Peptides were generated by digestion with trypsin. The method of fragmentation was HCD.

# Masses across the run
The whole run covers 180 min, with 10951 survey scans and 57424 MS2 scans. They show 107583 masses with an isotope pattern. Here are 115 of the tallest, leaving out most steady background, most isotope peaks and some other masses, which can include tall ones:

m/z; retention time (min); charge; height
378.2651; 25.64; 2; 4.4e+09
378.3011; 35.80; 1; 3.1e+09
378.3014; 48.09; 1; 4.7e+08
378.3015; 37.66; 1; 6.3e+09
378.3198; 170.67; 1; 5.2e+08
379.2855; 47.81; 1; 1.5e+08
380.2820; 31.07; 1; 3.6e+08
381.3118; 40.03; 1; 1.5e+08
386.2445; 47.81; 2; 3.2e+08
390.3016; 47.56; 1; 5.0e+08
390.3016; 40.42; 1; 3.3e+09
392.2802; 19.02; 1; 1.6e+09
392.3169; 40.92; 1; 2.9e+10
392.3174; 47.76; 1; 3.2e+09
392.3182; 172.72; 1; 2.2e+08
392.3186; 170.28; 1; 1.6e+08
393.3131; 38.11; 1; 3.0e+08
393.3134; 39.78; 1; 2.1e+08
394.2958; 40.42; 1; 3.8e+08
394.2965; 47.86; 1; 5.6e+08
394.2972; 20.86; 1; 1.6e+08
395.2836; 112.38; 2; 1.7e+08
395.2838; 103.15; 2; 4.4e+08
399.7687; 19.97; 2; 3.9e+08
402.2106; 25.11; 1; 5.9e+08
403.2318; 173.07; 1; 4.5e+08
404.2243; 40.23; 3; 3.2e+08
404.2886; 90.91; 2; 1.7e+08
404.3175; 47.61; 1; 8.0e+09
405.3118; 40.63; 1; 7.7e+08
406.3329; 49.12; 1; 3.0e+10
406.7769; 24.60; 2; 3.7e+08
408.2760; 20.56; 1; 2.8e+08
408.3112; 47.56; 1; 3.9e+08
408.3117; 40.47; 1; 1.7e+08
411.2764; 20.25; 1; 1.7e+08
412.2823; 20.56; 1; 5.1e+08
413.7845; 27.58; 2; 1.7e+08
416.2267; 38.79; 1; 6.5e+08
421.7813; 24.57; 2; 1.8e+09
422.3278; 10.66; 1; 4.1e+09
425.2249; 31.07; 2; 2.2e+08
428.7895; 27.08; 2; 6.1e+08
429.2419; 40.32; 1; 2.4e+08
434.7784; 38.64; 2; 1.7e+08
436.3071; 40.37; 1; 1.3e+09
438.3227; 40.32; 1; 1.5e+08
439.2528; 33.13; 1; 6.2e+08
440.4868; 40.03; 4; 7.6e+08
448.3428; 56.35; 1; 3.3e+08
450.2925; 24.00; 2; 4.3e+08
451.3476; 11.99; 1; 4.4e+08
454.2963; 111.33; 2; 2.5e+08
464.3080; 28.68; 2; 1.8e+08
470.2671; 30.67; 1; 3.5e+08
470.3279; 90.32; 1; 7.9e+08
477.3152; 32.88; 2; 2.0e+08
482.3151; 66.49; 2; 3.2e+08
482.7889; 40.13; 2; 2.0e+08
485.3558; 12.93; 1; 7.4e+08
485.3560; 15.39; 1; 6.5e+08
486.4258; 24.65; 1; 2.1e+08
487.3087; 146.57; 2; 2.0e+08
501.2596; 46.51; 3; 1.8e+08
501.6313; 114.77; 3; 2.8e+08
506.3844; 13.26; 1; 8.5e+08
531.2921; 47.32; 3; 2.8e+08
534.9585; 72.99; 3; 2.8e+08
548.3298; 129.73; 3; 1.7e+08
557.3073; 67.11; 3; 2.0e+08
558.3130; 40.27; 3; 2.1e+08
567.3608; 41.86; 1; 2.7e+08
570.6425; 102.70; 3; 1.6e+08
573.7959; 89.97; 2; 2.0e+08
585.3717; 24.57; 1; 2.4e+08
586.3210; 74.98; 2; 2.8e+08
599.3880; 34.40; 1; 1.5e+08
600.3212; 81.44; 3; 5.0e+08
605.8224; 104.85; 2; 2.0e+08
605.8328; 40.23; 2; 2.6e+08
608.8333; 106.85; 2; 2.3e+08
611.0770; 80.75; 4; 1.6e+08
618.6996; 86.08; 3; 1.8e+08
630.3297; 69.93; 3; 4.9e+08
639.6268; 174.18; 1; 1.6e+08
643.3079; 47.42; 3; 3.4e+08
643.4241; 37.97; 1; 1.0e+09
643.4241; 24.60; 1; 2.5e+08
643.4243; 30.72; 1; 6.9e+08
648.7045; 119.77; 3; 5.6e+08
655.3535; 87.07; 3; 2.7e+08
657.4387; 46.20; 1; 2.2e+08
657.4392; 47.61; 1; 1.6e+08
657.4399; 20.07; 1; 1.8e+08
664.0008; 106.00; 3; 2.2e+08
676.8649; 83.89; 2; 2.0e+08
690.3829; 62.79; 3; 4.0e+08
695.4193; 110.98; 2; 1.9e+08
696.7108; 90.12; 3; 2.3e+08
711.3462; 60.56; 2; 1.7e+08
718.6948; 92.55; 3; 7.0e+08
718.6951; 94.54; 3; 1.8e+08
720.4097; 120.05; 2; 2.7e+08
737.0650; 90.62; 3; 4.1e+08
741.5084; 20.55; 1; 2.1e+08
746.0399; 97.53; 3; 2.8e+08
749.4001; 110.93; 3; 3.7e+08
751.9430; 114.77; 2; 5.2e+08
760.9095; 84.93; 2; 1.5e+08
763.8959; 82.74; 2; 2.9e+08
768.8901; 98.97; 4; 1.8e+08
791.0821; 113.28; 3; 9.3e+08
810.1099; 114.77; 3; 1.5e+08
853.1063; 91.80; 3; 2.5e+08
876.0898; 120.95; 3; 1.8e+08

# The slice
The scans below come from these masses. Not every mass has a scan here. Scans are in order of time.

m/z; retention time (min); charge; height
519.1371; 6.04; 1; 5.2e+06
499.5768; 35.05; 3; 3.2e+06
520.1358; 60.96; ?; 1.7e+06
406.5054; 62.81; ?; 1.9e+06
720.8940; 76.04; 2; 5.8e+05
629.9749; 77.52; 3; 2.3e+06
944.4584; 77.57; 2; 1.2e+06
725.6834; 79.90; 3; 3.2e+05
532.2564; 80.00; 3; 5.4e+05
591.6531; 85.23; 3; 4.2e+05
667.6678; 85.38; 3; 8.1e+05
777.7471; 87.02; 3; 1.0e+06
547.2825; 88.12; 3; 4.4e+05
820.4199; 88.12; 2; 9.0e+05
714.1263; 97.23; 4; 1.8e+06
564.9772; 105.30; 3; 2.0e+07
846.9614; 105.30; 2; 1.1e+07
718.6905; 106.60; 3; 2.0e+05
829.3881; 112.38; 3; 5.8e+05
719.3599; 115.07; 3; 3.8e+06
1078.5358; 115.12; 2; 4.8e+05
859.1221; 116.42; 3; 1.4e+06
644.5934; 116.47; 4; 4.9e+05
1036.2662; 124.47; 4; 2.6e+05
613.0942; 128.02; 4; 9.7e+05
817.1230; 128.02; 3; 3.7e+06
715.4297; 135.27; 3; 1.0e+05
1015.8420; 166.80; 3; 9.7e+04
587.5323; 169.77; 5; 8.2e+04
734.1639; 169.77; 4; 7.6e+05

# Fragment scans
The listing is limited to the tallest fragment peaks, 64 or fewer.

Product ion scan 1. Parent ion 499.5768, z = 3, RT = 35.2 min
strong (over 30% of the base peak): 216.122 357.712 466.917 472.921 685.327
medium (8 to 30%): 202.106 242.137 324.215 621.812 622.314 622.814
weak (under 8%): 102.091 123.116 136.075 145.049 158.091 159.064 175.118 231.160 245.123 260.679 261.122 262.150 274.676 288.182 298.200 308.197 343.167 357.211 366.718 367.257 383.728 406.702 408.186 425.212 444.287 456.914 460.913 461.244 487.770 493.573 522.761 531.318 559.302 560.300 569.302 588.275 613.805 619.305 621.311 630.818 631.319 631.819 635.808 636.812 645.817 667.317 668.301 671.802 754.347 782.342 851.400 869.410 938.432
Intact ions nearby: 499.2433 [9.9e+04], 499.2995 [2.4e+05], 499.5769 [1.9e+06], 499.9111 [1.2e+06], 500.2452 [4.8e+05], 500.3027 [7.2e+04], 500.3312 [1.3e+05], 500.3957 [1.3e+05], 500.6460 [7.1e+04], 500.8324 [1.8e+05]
Peptide matches:
1. [+304.2071]-RSPS[+79.9663]PYYSR 99%
Fragment matches: 136.075 (immonium Y), 158.091 (y1-17), 175.118 (y1), 231.160 (b1^2+), 245.123 (y2-17), 262.150 (y2), 274.676 (b2^2+), 343.167 (y5^2+), 357.712 (b4-98^2+), 406.702 (b4^2+), 408.186 (y3-17), 425.212 (y3), 466.917 (prec-98^3+), 487.770 (b6-98^2+), 493.573 (prec-18^3+), 531.318 (b2-17), 569.302 (b7-98^2+), 588.275 (y4), 667.317 (y5-18), 668.301 (y5-17), 685.327 (y5), 754.347 (y6-98), 851.400 (y7-98), 938.432 (y8-98)

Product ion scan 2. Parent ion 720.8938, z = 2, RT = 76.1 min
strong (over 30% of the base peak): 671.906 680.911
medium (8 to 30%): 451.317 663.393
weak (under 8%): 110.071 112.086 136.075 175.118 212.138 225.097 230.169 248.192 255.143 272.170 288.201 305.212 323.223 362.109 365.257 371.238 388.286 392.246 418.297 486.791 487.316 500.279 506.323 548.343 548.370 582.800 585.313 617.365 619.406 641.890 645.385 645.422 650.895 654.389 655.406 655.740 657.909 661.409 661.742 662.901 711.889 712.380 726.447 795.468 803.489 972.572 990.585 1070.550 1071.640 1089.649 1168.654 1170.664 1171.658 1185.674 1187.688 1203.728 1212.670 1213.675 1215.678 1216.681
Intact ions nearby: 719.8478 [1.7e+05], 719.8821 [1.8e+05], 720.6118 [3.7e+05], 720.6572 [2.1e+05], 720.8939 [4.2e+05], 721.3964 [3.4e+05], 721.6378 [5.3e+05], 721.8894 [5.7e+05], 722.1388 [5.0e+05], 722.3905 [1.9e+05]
Peptide matches:
1. [+304.2071]-SRS[+79.9663]LLEVPR 99%
Fragment matches: 112.086 (immonium R-17), 175.118 (y1), 255.143 (y2-17), 272.170 (y2), 305.212 (whole tag), 371.238 (y3), 392.246 (b1), 486.791 (b6-98^2+), 500.279 (y4), 548.343 (b2), 585.313 (b7^2+), 617.365 (b3-98), 671.906 (prec-98^2+), 711.889 (prec-18^2+), 712.380 (prec-17^2+), 726.447 (y6), 795.468 (y7-98), 972.572 (b6-98), 1070.550 (b6), 1071.640 (b7-98)

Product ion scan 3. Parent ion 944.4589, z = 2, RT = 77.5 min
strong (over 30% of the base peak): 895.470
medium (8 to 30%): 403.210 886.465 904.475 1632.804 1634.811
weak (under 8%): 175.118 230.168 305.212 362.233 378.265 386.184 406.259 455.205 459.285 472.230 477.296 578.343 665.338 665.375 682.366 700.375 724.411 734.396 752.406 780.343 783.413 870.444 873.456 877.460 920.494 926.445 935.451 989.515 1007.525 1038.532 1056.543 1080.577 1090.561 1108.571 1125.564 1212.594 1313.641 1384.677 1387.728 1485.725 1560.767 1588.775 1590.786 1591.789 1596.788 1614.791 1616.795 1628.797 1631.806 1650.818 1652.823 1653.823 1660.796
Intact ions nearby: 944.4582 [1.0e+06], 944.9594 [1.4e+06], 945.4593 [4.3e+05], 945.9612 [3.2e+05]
Peptide matches:
1. [+304.2071]-TATSSPASTPLS[+79.9663]PMR 99%
Fragment matches: 175.118 (y1), 305.212 (whole tag), 378.265 (a1), 386.184 (y3-17), 403.210 (y3), 406.259 (b1), 459.285 (b2-18), 472.230 (y4-98), 477.296 (b2), 578.343 (b3), 665.375 (b4), 682.366 (y6-98), 724.411 (a5), 734.396 (b5-18), 752.406 (b5), 780.343 (y6), 783.413 (y7-98), 870.444 (y8-98), 895.470 (prec-98^2+), 920.494 (b7), 935.451 (prec-18^2+), 989.515 (b8-18), 1007.525 (b8), 1038.532 (y10-98), 1080.577 (a9), 1090.561 (b9-18), 1108.571 (b9), 1125.564 (y11-98), 1212.594 (y12-98), 1313.641 (y13-98), 1384.677 (y14-98), 1387.728 (b12-98)

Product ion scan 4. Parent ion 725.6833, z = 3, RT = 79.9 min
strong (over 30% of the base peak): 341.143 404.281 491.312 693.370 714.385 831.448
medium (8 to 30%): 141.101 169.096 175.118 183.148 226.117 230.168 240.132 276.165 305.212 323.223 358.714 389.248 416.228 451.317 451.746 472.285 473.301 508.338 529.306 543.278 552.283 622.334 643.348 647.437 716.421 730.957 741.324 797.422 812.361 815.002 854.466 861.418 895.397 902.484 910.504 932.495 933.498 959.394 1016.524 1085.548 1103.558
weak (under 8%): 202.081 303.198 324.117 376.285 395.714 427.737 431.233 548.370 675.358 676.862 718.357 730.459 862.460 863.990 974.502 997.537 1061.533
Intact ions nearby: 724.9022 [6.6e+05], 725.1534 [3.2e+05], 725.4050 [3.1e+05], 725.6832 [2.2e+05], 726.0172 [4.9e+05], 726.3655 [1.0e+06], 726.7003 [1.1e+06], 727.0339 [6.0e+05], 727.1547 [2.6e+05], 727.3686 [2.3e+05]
Peptide matches:
1. [+304.2071]-VSPQDANSLM[+15.9949]ANGT[+79.9663]LTR 98%
Fragment matches: 175.118 (y1), 202.081 (internal NS), 226.117 (internal PQ), 276.165 (y2), 305.212 (whole tag), 341.143 (internal PQD), 376.285 (a1), 389.248 (y3), 404.281 (b1), 472.285 (y4-98), 473.301 (b2-18), 491.312 (b2), 529.306 (y5-98), 643.348 (y6-98), 714.385 (y7-98), 716.421 (b4), 741.324 (y6), 812.361 (y7), 831.448 (b5), 861.418 (y8-98), 895.397 (y8-64), 902.484 (b6), 959.394 (y8), 974.502 (y9-98), 1016.524 (b7), 1061.533 (y10-98), 1085.548 (b8-18), 1103.558 (b8)

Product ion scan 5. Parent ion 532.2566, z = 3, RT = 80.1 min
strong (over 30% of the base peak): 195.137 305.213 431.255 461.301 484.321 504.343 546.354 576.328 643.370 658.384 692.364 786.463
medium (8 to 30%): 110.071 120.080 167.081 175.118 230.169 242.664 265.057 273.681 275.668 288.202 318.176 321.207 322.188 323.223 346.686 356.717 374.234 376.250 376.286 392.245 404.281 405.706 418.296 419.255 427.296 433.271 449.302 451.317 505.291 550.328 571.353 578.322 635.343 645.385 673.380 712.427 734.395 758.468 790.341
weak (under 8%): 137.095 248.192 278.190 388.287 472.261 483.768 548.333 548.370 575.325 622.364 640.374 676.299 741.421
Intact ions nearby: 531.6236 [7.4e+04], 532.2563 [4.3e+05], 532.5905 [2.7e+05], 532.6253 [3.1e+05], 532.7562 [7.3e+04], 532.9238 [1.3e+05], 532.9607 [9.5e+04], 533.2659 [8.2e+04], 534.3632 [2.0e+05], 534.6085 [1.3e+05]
Peptide matches:
1. [+304.2071]-S[+79.9663]GFGGM[+15.9949]SSPVIR 80%
Fragment matches: 120.080 (immonium F), 175.118 (y1), 242.664 (y4^2+), 288.202 (y2), 305.213 (whole tag), 431.255 (b2-98), 484.321 (y4), 571.353 (y5), 578.322 (b3-98), 635.343 (b4-98), 640.374 (y6-18), 658.384 (y6), 676.299 (b3), 692.364 (b5-98), 741.421 (y7-64), 790.341 (b5)

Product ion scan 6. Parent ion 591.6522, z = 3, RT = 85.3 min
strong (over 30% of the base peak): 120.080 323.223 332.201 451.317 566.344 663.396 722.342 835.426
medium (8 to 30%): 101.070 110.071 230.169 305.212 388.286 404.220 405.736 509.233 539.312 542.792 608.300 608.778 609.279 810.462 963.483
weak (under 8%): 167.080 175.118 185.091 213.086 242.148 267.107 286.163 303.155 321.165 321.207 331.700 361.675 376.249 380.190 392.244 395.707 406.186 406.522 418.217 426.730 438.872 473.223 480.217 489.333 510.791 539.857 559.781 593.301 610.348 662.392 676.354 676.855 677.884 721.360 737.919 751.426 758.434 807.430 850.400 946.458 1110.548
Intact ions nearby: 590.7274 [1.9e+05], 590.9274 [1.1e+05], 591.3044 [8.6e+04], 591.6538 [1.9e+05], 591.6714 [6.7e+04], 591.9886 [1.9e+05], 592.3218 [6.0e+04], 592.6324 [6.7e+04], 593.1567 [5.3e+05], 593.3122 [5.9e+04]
Peptide matches:
1. LEHEVNIQFPDK[+304.2071] 99%
Fragment matches: 101.070 (immonium Q), 110.071 (immonium H), 120.080 (immonium F), 185.091 (internal PD-28), 213.086 (internal PD), 242.148 (internal IQ), 267.107 (internal EH), 305.212 (whole tag), 332.201 (y3^2+), 361.675 (b6^2+), 380.190 (b3), 405.736 (y4^2+), 418.217 (b7^2+), 451.317 (y1), 480.217 (internal HEVN), 509.233 (b4), 566.344 (y2), 608.300 (b5), 663.396 (y3), 722.342 (b6), 807.430 (a7), 810.462 (y4), 835.426 (b7), 946.458 (b8-17), 963.483 (b8), 1110.548 (b9)

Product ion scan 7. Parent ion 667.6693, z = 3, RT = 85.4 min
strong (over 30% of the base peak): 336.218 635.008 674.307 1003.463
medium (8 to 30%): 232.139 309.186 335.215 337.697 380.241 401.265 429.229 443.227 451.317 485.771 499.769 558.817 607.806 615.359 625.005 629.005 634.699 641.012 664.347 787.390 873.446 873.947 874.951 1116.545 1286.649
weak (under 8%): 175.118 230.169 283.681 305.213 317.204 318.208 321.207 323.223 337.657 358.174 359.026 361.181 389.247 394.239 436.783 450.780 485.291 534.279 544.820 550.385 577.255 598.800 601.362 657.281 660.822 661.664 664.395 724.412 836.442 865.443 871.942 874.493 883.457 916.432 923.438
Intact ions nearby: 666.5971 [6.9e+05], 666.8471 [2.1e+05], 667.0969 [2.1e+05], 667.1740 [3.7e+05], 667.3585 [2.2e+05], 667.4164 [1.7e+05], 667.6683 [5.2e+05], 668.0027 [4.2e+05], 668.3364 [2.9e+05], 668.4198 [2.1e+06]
Peptide matches:
1. [+304.2071]-RSS[+79.9663]GLISELPSEEGR 75%
2. [+304.2071]-RS[+79.9663]SGLISELPSEEGR 25%
The fragments leave the site open.
Fragment matches (best match): 175.118 (y1), 232.139 (y2), 305.213 (whole tag), 309.186 (b3-98^2+), 337.657 (y6^2+), 337.697 (b4-98^2+), 358.174 (b3^2+), 361.181 (y3), 394.239 (b5-98^2+), 443.227 (b5^2+), 450.780 (b6-98^2+), 499.769 (b6^2+), 534.279 (b7-18^2+), 558.817 (b8-98^2+), 577.255 (y5), 598.800 (b8-18^2+), 607.806 (b8^2+), 615.359 (b9-98^2+), 635.008 (prec-98^3+), 657.281 (y6-17), 661.664 (prec-18^3+), 664.347 (b9^2+), 674.307 (y6), 787.390 (y7), 836.442 (b13-98^2+), 916.432 (y8), 1003.463 (y9), 1116.545 (y10), 1286.649 (y12)

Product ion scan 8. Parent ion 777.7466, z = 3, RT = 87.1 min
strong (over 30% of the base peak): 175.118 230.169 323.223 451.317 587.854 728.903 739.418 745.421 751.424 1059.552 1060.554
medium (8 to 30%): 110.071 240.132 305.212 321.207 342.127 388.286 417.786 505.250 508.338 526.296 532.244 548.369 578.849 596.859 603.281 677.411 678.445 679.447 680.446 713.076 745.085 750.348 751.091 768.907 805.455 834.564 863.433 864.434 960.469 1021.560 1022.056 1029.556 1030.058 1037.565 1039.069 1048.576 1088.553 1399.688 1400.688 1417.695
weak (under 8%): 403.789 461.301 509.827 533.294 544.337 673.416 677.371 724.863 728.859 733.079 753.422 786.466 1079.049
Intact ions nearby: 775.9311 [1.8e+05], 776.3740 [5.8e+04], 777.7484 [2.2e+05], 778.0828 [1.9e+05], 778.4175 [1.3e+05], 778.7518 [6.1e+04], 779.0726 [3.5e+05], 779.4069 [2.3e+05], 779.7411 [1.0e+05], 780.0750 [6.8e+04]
Peptide matches:
1. [+304.2071]-PK[+304.2071]PSS[+79.9663]SPVIFAGGQDR 60%
2. [+304.2071]-PK[+304.2071]PSSS[+79.9663]PVIFAGGQDR 35%
The fragments leave the site open.
Fragment matches (best match): 175.118 (y1), 305.212 (whole tag), 417.786 (b2^2+), 509.827 (b4^2+), 532.244 (y5), 544.337 (b5-98^2+), 587.854 (b6-98^2+), 603.281 (y6), 745.085 (prec-98^3+), 750.348 (y7), 834.564 (b2), 863.433 (y8), 1059.552 (y10), 1060.554 (y10 13C), 1079.049 (b15^2+), 1399.688 (y14-98), 1400.688 (y14-98 13C)

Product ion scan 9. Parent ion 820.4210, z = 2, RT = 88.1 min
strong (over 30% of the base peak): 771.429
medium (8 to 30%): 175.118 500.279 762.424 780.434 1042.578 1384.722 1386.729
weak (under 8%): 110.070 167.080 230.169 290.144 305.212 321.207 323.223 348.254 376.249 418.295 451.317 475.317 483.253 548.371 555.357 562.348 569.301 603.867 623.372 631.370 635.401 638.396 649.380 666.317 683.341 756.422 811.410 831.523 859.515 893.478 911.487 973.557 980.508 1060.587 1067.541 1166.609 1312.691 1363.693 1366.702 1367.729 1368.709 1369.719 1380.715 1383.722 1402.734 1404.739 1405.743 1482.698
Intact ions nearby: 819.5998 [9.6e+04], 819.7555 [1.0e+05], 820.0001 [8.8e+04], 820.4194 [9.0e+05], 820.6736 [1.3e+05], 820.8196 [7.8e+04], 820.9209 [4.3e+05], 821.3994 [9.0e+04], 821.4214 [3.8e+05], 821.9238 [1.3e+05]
Peptide matches:
1. [+304.2071]-AVSSPLNS[+79.9663]PLDR 99%
Fragment matches: 175.118 (y1), 290.144 (y2), 305.212 (whole tag), 348.254 (a1), 376.249 (b1), 475.317 (b2), 483.253 (y4-17), 500.279 (y4), 562.348 (b3), 569.301 (y5-98), 631.370 (b4-18), 649.380 (b4), 683.341 (y6-98), 771.429 (prec-98^2+), 811.410 (prec-18^2+), 831.523 (a6), 859.515 (b6), 893.478 (y8-98), 973.557 (b7), 980.508 (y9-98), 1042.578 (b8-98), 1067.541 (y10-98), 1166.609 (y11-98), 1367.729 (b11-98)

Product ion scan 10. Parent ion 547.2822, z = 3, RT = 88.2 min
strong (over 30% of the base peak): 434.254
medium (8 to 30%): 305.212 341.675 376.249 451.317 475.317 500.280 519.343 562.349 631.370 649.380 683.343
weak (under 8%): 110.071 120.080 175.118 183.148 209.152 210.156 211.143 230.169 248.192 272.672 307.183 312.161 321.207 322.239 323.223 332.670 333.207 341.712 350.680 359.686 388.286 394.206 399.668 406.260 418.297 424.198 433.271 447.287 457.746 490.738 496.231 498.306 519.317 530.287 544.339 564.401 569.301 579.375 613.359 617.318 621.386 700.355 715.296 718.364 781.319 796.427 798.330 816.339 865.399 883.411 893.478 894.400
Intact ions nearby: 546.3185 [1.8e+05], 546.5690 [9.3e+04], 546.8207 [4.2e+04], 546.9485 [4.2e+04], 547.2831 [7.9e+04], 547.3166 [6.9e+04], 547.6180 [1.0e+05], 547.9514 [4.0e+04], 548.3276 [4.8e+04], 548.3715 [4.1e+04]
The same neutral mass as scan 9, at another charge and at about the same time. Shared peaks include that scan's b1, b2, b3, b4, y1 and y4.
Peptide matches:
1. [+304.2071]-AVSSPLNS[+79.9663]PLDR 99%
Fragment matches: 175.118 (y1), 305.212 (whole tag), 376.249 (b1), 475.317 (b2), 496.231 (y8^2+), 500.280 (y4), 544.339 (b3-18), 562.349 (b3), 569.301 (y5-98), 621.386 (a4), 631.370 (b4-18), 649.380 (b4), 683.343 (y6-98), 781.319 (y6), 796.427 (y7-98), 893.478 (y8-98), 894.400 (y7)

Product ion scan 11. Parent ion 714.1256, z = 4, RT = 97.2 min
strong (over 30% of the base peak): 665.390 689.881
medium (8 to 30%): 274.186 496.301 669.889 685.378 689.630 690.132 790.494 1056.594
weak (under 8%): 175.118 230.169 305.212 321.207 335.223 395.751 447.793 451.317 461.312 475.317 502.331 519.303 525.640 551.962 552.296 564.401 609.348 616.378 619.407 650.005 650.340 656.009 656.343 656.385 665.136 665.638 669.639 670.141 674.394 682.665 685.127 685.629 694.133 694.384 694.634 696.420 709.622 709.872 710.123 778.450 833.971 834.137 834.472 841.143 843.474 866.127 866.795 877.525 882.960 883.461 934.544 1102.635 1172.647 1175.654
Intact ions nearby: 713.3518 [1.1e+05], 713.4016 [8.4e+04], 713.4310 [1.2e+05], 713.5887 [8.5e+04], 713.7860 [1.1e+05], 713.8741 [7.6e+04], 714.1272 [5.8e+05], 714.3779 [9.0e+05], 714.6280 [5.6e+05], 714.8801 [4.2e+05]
Peptide matches:
1. [+304.2071]-RPGPPLS[+79.9663]PEIRS[+79.9663]PAGSPELK[+304.2071] 85%
Fragment matches: 305.212 (whole tag), 395.751 (y4^2+), 451.317 (y1), 461.312 (b1), 496.301 (b7-98^2+), 564.401 (y2), 609.348 (b9-98^2+), 689.630 (prec-98^4+), 689.881 (prec-98^4+ 13C), 690.132 (prec-98^4+ 13C2), 709.622 (prec-18^4+), 709.872 (prec-17^4+), 710.123 (prec-17^4+ 13C), 790.494 (y4), 833.971 (y13-98^2+), 877.525 (y5), 882.960 (y13^2+), 883.461 (y13^2+ 13C), 934.544 (y6), 1102.635 (y8)

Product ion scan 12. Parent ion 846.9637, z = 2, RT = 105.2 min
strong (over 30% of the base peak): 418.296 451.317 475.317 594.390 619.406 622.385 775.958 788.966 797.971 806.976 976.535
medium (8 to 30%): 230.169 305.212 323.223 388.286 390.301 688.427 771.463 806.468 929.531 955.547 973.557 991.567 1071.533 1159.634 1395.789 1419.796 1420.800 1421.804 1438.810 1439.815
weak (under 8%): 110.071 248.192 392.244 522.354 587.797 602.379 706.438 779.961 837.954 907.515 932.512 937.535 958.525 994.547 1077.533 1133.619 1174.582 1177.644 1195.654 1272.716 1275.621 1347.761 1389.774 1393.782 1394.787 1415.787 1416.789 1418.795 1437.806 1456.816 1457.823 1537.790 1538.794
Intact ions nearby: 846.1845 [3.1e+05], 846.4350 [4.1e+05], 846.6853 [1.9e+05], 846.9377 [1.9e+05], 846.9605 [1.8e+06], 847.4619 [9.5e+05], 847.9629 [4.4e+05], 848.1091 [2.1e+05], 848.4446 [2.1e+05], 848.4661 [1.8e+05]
Peptide matches:
1. [+304.2071]-IGFPSTS[+79.9663]PAK[+304.2071] 98%
Fragment matches: 305.212 (whole tag), 390.301 (a1), 418.296 (b1), 451.317 (y1), 475.317 (b2), 522.354 (y2), 594.390 (a3), 602.379 (y3-17), 619.406 (y3), 622.385 (b3), 688.427 (y4-98), 797.971 (prec-98^2+), 806.468 (b5), 837.954 (prec-18^2+), 907.515 (b6), 973.557 (y7-98), 976.535 (b7-98), 1071.533 (y7), 1177.644 (y9-98), 1275.621 (y9)

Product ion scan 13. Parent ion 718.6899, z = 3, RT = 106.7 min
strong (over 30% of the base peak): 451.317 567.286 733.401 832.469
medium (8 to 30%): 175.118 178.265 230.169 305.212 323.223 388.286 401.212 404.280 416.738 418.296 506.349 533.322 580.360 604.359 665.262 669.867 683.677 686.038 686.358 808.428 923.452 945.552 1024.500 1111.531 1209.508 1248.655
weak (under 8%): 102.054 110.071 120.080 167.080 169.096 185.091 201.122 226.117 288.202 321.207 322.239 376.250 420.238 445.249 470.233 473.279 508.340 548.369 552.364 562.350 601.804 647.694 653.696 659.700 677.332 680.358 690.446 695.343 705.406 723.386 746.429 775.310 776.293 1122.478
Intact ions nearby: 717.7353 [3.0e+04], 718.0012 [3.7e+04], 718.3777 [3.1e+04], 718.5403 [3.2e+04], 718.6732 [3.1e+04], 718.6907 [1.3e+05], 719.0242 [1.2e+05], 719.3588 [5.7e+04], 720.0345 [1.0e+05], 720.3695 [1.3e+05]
Peptide matches:
1. [+304.2071]-VEAEVLSTDIQPS[+79.9663]PER 99%
Fragment matches: 102.054 (immonium E), 175.118 (y1), 201.122 (internal LS), 226.117 (internal QP), 305.212 (whole tag), 401.212 (y3), 404.280 (b1), 470.233 (y4-98), 533.322 (b2), 567.286 (y5-98), 604.359 (b3), 665.262 (y5), 695.343 (y6-98), 705.406 (a4), 733.401 (b4), 775.310 (y6-18), 776.293 (y6-17), 808.428 (y7-98), 832.469 (b5), 923.452 (y8-98), 945.552 (b6), 1024.500 (y9-98), 1111.531 (y10-98), 1122.478 (y9), 1209.508 (y10), 1248.655 (b9)

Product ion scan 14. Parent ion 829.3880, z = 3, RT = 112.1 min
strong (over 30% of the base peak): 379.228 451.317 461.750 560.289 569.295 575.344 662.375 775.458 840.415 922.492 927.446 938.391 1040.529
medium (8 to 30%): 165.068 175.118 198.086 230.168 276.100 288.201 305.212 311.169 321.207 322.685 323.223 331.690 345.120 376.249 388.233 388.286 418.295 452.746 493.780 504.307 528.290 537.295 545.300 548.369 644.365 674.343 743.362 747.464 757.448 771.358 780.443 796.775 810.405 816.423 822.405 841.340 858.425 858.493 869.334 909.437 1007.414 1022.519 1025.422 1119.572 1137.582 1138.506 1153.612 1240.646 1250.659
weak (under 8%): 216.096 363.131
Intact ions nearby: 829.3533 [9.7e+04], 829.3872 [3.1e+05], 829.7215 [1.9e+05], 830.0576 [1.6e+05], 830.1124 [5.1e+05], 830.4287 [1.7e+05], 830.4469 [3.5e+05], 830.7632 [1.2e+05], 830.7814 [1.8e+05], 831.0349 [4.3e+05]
Peptide matches:
1. [+304.2071]-AQASLM[+15.9949]QSLLSPS[+79.9663]ETSS[+79.9663]LR 30%
2. [+304.2071]-AQASLM[+15.9949]QSLLSPS[+79.9663]ETS[+79.9663]SLR 25%
3. [+304.2071]-AQASLM[+15.9949]QSLLSPS[+79.9663]ET[+79.9663]SSLR 20%
4. [+304.2071]-AQASLM[+15.9949]QSLLS[+79.9663]PSETSS[+79.9663]LR 10%
The fragments leave the site open.
Fragment matches (best match): 175.118 (y1), 198.086 (internal QS-18), 216.096 (internal QS), 276.100 (internal M[+15.9949]Q), 288.201 (y2), 305.212 (whole tag), 345.120 (internal M[+15.9949]QS-18), 363.131 (internal M[+15.9949]QS), 376.249 (b1), 504.307 (b2), 545.300 (y5-98), 575.344 (b3), 644.365 (b4-18), 662.375 (b4), 674.343 (y6-98), 747.464 (a5), 757.448 (b5-18), 775.458 (b5), 841.340 (y7-98), 858.493 (b6-64), 922.492 (b6), 938.391 (y8-98), 1025.422 (y9-98), 1119.572 (b8-18), 1137.582 (b8), 1138.506 (y10-98), 1250.659 (b9)

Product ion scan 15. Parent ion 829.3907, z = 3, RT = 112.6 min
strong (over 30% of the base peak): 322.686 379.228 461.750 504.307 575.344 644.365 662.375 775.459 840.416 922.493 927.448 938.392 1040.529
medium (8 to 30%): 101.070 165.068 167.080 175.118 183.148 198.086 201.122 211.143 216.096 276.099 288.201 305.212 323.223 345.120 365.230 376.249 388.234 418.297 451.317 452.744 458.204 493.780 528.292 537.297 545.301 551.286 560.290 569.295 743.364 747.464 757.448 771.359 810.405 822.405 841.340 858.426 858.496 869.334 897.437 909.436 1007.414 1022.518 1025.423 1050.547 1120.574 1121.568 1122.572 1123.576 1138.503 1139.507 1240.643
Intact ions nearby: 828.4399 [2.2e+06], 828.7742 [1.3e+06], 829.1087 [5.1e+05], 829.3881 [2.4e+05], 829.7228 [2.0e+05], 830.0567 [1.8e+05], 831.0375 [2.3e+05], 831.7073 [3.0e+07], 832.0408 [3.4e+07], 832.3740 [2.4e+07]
Peptide matches:
1. [+304.2071]-AQASLM[+15.9949]QSLLSPS[+79.9663]ETSS[+79.9663]LR 20%
2. [+304.2071]-AQASLM[+15.9949]QSLLSPS[+79.9663]ETS[+79.9663]SLR 15%
3. [+304.2071]-AQASLM[+15.9949]QSLLSPS[+79.9663]ET[+79.9663]SSLR 15%
4. [+304.2071]-AQASLM[+15.9949]QSLLS[+79.9663]PSETSS[+79.9663]LR 15%
The fragments leave the site open.
Fragment matches (best match): 101.070 (immonium Q), 175.118 (y1), 288.201 (y2), 305.212 (whole tag), 376.249 (b1), 504.307 (b2), 545.301 (y5-98), 575.344 (b3), 644.365 (b4-18), 662.375 (b4), 747.464 (a5), 757.448 (b5-18), 775.459 (b5), 841.340 (y7-98), 858.496 (b6-64), 922.493 (b6), 938.392 (y8-98), 1025.423 (y9-98), 1050.547 (b7), 1138.503 (y10-98), 1139.507 (y10-98 13C)

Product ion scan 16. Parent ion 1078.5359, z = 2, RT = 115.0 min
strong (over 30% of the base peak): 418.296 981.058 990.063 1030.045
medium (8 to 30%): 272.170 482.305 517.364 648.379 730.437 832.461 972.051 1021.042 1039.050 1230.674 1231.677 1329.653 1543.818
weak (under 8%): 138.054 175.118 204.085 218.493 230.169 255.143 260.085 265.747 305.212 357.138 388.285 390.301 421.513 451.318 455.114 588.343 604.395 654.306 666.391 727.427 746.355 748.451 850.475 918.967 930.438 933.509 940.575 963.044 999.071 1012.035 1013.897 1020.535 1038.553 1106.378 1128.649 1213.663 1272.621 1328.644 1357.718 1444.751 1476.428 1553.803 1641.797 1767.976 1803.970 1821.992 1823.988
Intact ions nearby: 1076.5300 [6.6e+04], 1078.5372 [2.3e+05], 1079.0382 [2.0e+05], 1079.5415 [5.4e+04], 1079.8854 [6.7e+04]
Peptide matches:
1. [+304.2071]-IVSGS[+79.9663]PISTPSPS[+79.9663]PLPR 90%
2. [+304.2071]-IVSGS[+79.9663]PISTPS[+79.9663]PSPLPR 10%
The fragments leave the site open.
Fragment matches (best match): 175.118 (y1), 255.143 (y2-17), 272.170 (y2), 305.212 (whole tag), 390.301 (a1), 418.296 (b1), 482.305 (y4), 517.364 (b2), 604.395 (b3), 648.379 (y6-98), 730.437 (b5-98), 746.355 (y6), 832.461 (y8-98), 930.438 (y8), 933.509 (y9-98), 940.575 (b7-98), 1020.535 (b7-18), 1038.553 (b7), 1128.649 (b9-98), 1230.674 (y12-98), 1328.644 (y12)

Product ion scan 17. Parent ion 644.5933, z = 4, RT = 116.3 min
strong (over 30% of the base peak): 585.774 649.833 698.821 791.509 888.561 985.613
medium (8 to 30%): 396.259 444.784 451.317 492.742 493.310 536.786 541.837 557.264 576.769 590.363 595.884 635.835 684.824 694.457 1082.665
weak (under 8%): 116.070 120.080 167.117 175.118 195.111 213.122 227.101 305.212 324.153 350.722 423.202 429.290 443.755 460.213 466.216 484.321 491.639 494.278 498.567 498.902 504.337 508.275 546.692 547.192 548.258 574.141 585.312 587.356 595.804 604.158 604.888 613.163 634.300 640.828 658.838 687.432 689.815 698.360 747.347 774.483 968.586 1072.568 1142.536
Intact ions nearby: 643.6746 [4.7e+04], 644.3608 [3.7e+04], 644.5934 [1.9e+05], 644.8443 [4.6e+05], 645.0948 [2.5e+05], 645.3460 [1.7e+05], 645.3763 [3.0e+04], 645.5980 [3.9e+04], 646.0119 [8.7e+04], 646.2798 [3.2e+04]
Peptide matches:
1. [+304.2071]-RGS[+79.9663]LGEEGPEPPPPPPLPLVR 90%
Fragment matches: 167.117 (internal PP-28), 175.118 (y1), 195.111 (internal PP), 227.101 (internal PE), 305.212 (whole tag), 324.153 (internal PEP), 350.722 (b4-98^2+), 396.259 (y7^2+), 443.755 (b6-98^2+), 444.784 (y8^2+), 484.321 (y4), 492.742 (b6^2+), 493.310 (y9^2+), 508.275 (b7-98^2+), 536.786 (b8-98^2+), 541.837 (y10^2+), 548.258 (b7-18^2+), 557.264 (b7^2+), 576.769 (b8-18^2+), 585.312 (b9-98^2+), 585.774 (b8^2+), 587.356 (b3-98), 590.363 (y11^2+), 634.300 (b9^2+), 649.833 (b10-98^2+), 689.815 (b10-18^2+), 694.457 (y6), 698.360 (b11-98^2+), 698.821 (b10^2+), 747.347 (b11^2+), 774.483 (y7-17), 791.509 (y7), 888.561 (y8), 968.586 (y9-17), 985.613 (y9), 1072.568 (b8-98), 1082.665 (y10)

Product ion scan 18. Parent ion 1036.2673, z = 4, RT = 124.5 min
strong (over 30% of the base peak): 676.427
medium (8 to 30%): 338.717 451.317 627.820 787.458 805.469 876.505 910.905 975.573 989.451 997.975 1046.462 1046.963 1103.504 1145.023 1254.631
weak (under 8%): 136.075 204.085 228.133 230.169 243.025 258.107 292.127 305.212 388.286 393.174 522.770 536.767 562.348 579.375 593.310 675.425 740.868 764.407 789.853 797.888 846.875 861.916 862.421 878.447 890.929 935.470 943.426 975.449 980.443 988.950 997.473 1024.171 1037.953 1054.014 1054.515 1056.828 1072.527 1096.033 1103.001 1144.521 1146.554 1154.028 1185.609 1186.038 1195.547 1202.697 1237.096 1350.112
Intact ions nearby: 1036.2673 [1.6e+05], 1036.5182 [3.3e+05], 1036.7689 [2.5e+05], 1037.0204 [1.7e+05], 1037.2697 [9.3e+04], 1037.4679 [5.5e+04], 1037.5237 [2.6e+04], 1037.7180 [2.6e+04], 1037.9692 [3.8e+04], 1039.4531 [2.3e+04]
Peptide matches:
1. [+304.2071]-TTQENGHIS[+79.9663]PENQGVDITTYQELNLVAEPQK[+304.2071] 99%
Fragment matches: 136.075 (immonium Y), 228.133 (internal LN), 258.107 (internal QE), 292.127 (internal YQ), 305.212 (whole tag), 338.717 (y3^2+), 393.174 (internal TYQ), 451.317 (y1), 536.767 (b7^2+), 562.348 (y2-17), 579.375 (y2), 593.310 (b8^2+), 627.820 (b9-98^2+), 676.427 (y3), 740.868 (b11-98^2+), 764.407 (b4), 787.458 (y4-18), 789.853 (b11^2+), 797.888 (b12-98^2+), 805.469 (y4), 846.875 (b12^2+), 861.916 (b13-98^2+), 862.421 (b13-98^2+ 13C), 876.505 (y5), 878.447 (b5), 910.905 (b13^2+), 935.470 (b6), 975.573 (y6), 980.443 (b15-17^2+), 988.950 (b15^2+), 989.451 (b15^2+ 13C), 997.473 (b16-98^2+), 997.975 (b16-98^2+ 13C), 1037.953 (b16-17^2+), 1046.462 (b16^2+), 1046.963 (b16^2+ 13C), 1054.014 (b17-98^2+), 1054.515 (b7-18), 1072.527 (b7), 1103.001 (b17^2+), 1144.521 (b18-18^2+), 1145.023 (b18-17^2+), 1185.609 (b8), 1195.547 (b19-17^2+), 1202.697 (y8), 1254.631 (b9-98)

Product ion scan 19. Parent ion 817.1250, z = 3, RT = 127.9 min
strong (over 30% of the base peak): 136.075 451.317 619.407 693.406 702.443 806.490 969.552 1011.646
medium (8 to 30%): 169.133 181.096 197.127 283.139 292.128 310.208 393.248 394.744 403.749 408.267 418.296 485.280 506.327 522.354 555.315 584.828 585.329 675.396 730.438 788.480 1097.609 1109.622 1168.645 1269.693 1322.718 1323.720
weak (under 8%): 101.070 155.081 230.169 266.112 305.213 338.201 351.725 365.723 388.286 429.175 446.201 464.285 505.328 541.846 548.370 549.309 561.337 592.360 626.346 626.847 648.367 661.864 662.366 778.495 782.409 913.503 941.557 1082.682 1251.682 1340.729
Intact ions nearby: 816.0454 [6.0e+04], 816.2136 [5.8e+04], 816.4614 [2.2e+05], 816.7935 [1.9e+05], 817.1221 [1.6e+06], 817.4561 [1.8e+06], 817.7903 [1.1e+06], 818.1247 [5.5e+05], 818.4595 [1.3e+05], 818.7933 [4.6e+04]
Peptide matches:
1. [+304.2071]-ISSTLYQATAPVLT[+79.9663]PAK[+304.2071] 99%
Fragment matches: 101.070 (immonium Q), 136.075 (immonium Y), 169.133 (internal PV-28), 197.127 (internal PV), 292.128 (internal YQ), 305.213 (whole tag), 310.208 (y3^2+), 351.725 (y4-98^2+), 408.267 (y5-98^2+), 418.296 (b1), 451.317 (y1), 505.328 (b2), 506.327 (y7-98^2+), 522.354 (y2), 541.846 (y8-98^2+), 555.315 (y7^2+), 592.360 (b3), 619.407 (y3), 675.396 (b4-18), 693.406 (b4), 702.443 (y4-98), 778.495 (a5), 782.409 (y4-18), 788.480 (b5-18), 806.490 (b5), 913.503 (y5), 941.557 (a6), 969.552 (b6), 1011.646 (y7-98), 1082.682 (y8-98), 1097.609 (b7), 1109.622 (y7), 1168.645 (b8), 1251.682 (b9-18), 1269.693 (b9), 1322.718 (b10-18), 1323.720 (b10-18 13C), 1340.729 (b10)

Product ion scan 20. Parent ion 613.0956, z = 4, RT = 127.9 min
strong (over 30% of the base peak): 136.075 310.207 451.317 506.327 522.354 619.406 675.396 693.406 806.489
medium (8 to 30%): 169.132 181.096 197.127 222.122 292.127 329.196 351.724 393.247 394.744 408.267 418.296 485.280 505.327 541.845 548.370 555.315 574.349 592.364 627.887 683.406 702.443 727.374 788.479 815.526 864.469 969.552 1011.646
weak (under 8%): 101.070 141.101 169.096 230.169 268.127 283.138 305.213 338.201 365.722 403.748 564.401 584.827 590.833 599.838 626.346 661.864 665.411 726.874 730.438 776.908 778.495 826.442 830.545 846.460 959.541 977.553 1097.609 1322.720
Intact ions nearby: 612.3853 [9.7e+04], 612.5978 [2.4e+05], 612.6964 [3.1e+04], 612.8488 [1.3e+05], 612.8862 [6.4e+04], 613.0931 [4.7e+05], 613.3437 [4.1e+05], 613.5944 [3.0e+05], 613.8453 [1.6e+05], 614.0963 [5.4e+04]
Same neutral mass as scan 19, at another charge and at about the same time. Recurring here: that scan's b5, b6, b7, y1, y2, y3, y3^2+ and y7^2+.
Peptide matches:
1. [+304.2071]-ISSTLYQATAPVLT[+79.9663]PAK[+304.2071] 99%
Fragment matches: 101.070 (immonium Q), 136.075 (immonium Y), 141.101 (internal AP-28), 169.096 (internal AP), 169.132 (internal PV-28), 197.127 (internal PV), 292.127 (internal YQ), 305.213 (whole tag), 310.207 (y3^2+), 351.724 (y4-98^2+), 408.267 (y5-98^2+), 418.296 (b1), 451.317 (y1), 505.327 (b2), 506.327 (y7-98^2+), 522.354 (y2), 541.845 (y8-98^2+), 555.315 (y7^2+), 574.349 (b3-18), 590.833 (y8^2+), 592.364 (b3), 619.406 (y3), 627.887 (y10-98^2+), 665.411 (a4), 675.396 (b4-18), 693.406 (b4), 702.443 (y4-98), 778.495 (a5), 788.479 (b5-18), 806.489 (b5), 815.526 (y5-98), 969.552 (b6), 1011.646 (y7-98), 1097.609 (b7), 1322.720 (b10-18)

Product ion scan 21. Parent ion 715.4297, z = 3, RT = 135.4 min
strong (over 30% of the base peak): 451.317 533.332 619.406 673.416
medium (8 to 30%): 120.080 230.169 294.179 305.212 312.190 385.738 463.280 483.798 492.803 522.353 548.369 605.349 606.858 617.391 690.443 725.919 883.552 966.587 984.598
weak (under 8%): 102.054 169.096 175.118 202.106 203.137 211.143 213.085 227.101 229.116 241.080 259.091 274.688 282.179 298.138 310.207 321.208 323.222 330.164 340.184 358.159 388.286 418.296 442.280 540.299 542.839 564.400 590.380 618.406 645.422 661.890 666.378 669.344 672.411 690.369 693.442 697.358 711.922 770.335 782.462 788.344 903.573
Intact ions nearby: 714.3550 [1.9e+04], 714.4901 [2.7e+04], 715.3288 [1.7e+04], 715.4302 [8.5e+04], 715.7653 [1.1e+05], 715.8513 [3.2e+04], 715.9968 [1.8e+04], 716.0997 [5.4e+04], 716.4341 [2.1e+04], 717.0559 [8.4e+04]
Peptide matches:
1. [+304.2071]-SAPLPLTVEELAPAK[+304.2071] 99%
Fragment matches: 102.054 (immonium E), 169.096 (internal AP), 211.143 (internal PL), 229.116 (internal VE), 241.080 (internal EE-18), 259.091 (internal EE), 282.179 (internal APL), 294.179 (internal PLT-18), 305.212 (whole tag), 310.207 (y3^2+), 312.190 (internal PLT), 330.164 (internal TVE), 358.159 (internal VEE), 451.317 (y1), 463.280 (b2), 522.353 (y2), 540.299 (internal PLTVE), 619.406 (y3), 645.422 (a4), 669.344 (internal PLTVEE), 673.416 (b4), 690.443 (y4), 883.552 (b6), 966.587 (b7-18), 984.598 (b7)

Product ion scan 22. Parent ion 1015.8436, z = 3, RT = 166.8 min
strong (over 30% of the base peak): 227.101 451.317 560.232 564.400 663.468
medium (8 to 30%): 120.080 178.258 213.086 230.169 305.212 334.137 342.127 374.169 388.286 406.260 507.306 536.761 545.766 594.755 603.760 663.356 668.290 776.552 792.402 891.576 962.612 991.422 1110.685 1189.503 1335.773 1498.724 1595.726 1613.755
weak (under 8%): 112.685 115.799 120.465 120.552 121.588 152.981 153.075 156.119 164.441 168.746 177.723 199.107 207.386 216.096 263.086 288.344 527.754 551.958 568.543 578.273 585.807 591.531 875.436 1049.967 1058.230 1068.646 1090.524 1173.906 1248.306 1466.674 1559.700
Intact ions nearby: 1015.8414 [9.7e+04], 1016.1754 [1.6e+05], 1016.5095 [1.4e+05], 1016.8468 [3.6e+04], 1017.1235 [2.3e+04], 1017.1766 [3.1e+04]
Peptide matches:
1. [+304.2071]-TTSS[+79.9663]ETNTFLEDPEFADIVLK[+304.2071] 45%
2. [+304.2071]-TTS[+79.9663]SETNTFLEDPEFADIVLK[+304.2071] 45%
3. [+304.2071]-TTSSET[+79.9663]NTFLEDPEFADIVLK[+304.2071] 5%
The fragments leave the site open.
Fragment matches (best match): 120.080 (immonium F), 199.107 (internal PE-28), 213.086 (internal DP), 216.096 (internal TN), 227.101 (internal PE), 305.212 (whole tag), 334.137 (internal FAD), 342.127 (internal EDP), 374.169 (internal PEF), 406.260 (b1), 451.317 (y1), 507.306 (b2), 560.232 (internal PEFAD), 564.400 (y2), 663.356 (b4-98), 663.468 (y3), 776.552 (y4), 792.402 (b5-98), 891.576 (y5), 962.612 (y6), 991.422 (b6), 1335.773 (y9), 1466.674 (b10)

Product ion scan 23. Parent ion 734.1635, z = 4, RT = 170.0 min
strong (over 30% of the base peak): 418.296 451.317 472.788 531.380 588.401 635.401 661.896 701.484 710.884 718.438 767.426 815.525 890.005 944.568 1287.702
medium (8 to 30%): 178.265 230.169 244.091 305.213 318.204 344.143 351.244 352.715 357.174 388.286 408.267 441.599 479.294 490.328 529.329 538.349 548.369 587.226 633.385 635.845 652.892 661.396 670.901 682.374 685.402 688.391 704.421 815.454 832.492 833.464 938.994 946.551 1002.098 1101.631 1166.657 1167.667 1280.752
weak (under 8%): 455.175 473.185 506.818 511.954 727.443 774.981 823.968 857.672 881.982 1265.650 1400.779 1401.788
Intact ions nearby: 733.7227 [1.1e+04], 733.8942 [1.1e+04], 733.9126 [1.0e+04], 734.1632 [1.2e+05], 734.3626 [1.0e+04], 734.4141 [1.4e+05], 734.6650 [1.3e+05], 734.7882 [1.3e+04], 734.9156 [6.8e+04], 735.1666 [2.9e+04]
Peptide matches:
1. [+304.2071]-LLGLNELDDLLGK[+304.2071]ES[+79.9663]PSK[+304.2071] 99%
Fragment matches: 244.091 (internal NE), 305.213 (whole tag), 318.204 (y3^2+), 344.143 (internal LDD), 352.715 (y4-98^2+), 357.174 (internal LNE), 418.296 (b1), 451.317 (y1), 473.185 (internal ELDD), 490.328 (internal GK[+304.2071]), 511.954 (y8^3+), 531.380 (b2), 538.349 (y2), 588.401 (b3), 633.385 (y6-98^2+), 635.401 (y3), 661.896 (y7-98^2+), 682.374 (y6^2+), 701.484 (b4), 704.421 (y4-98), 710.884 (y7^2+), 718.438 (y8-98^2+), 767.426 (y8^2+), 774.981 (y9-98^2+), 815.454 (y9-17^2+), 815.525 (b5), 823.968 (y9^2+), 832.492 (y10-98^2+), 833.464 (y5-98), 890.005 (y11-98^2+), 938.994 (y11^2+), 944.568 (b6), 946.551 (y12-98^2+), 1002.098 (b13^2+), 1287.702 (b9), 1400.779 (b10), 1401.788 (b10 13C)

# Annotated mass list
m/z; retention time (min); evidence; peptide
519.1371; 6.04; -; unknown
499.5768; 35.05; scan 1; [+304.2071]-RSPS[+79.9663]PYYSR
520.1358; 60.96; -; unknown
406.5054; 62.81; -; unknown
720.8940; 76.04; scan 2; [+304.2071]-SRS[+79.9663]LLEVPR
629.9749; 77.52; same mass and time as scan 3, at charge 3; [+304.2071]-TATSSPASTPLS[+79.9663]PMR
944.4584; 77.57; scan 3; [+304.2071]-TATSSPASTPLS[+79.9663]PMR
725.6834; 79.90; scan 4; [+304.2071]-VSPQDANSLM[+15.9949]ANGT[+79.9663]LTR
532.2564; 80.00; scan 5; [+304.2071]-S[+79.9663]GFGGM[+15.9949]SSPVIR (uncertain)
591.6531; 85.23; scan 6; LEHEVNIQFPDK[+304.2071]
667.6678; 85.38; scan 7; [+304.2071]-RSS[+79.9663]GLISELPSEEGR (site uncertain)
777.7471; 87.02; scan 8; [+304.2071]-PK[+304.2071]PSS[+79.9663]SPVIFAGGQDR (site uncertain)
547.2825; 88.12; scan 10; [+304.2071]-AVSSPLNS[+79.9663]PLDR
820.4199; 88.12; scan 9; [+304.2071]-AVSSPLNS[+79.9663]PLDR
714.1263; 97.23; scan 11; [+304.2071]-RPGPPLS[+79.9663]PEIRS[+79.9663]PAGSPELK[+304.2071]
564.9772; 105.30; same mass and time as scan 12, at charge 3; [+304.2071]-IGFPSTS[+79.9663]PAK[+304.2071]
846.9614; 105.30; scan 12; [+304.2071]-IGFPSTS[+79.9663]PAK[+304.2071]
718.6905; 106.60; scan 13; [+304.2071]-VEAEVLSTDIQPS[+79.9663]PER
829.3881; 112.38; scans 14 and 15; [+304.2071]-AQASLM[+15.9949]QSLLSPS[+79.9663]ETSS[+79.9663]LR (site uncertain)
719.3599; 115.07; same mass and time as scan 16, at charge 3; [+304.2071]-IVSGS[+79.9663]PISTPSPS[+79.9663]PLPR (site uncertain)
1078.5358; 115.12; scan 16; [+304.2071]-IVSGS[+79.9663]PISTPSPS[+79.9663]PLPR (site uncertain)
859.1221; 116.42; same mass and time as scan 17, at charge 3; [+304.2071]-RGS[+79.9663]LGEEGPEPPPPPPLPLVR
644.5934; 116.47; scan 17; [+304.2071]-RGS[+79.9663]LGEEGPEPPPPPPLPLVR
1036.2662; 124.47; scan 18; [+304.2071]-TTQENGHIS[+79.9663]PENQGVDITTYQELNLVAEPQK[+304.2071]
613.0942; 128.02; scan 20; [+304.2071]-ISSTLYQATAPVLT[+79.9663]PAK[+304.2071]
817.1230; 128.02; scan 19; [+304.2071]-ISSTLYQATAPVLT[+79.9663]PAK[+304.2071]
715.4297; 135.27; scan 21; [+304.2071]-SAPLPLTVEELAPAK[+304.2071]
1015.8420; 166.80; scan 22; [+304.2071]-TTSS[+79.9663]ETNTFLEDPEFADIVLK[+304.2071] (site uncertain)
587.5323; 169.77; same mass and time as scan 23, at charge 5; [+304.2071]-LLGLNELDDLLGK[+304.2071]ES[+79.9663]PSK[+304.2071]
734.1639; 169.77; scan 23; [+304.2071]-LLGLNELDDLLGK[+304.2071]ES[+79.9663]PSK[+304.2071]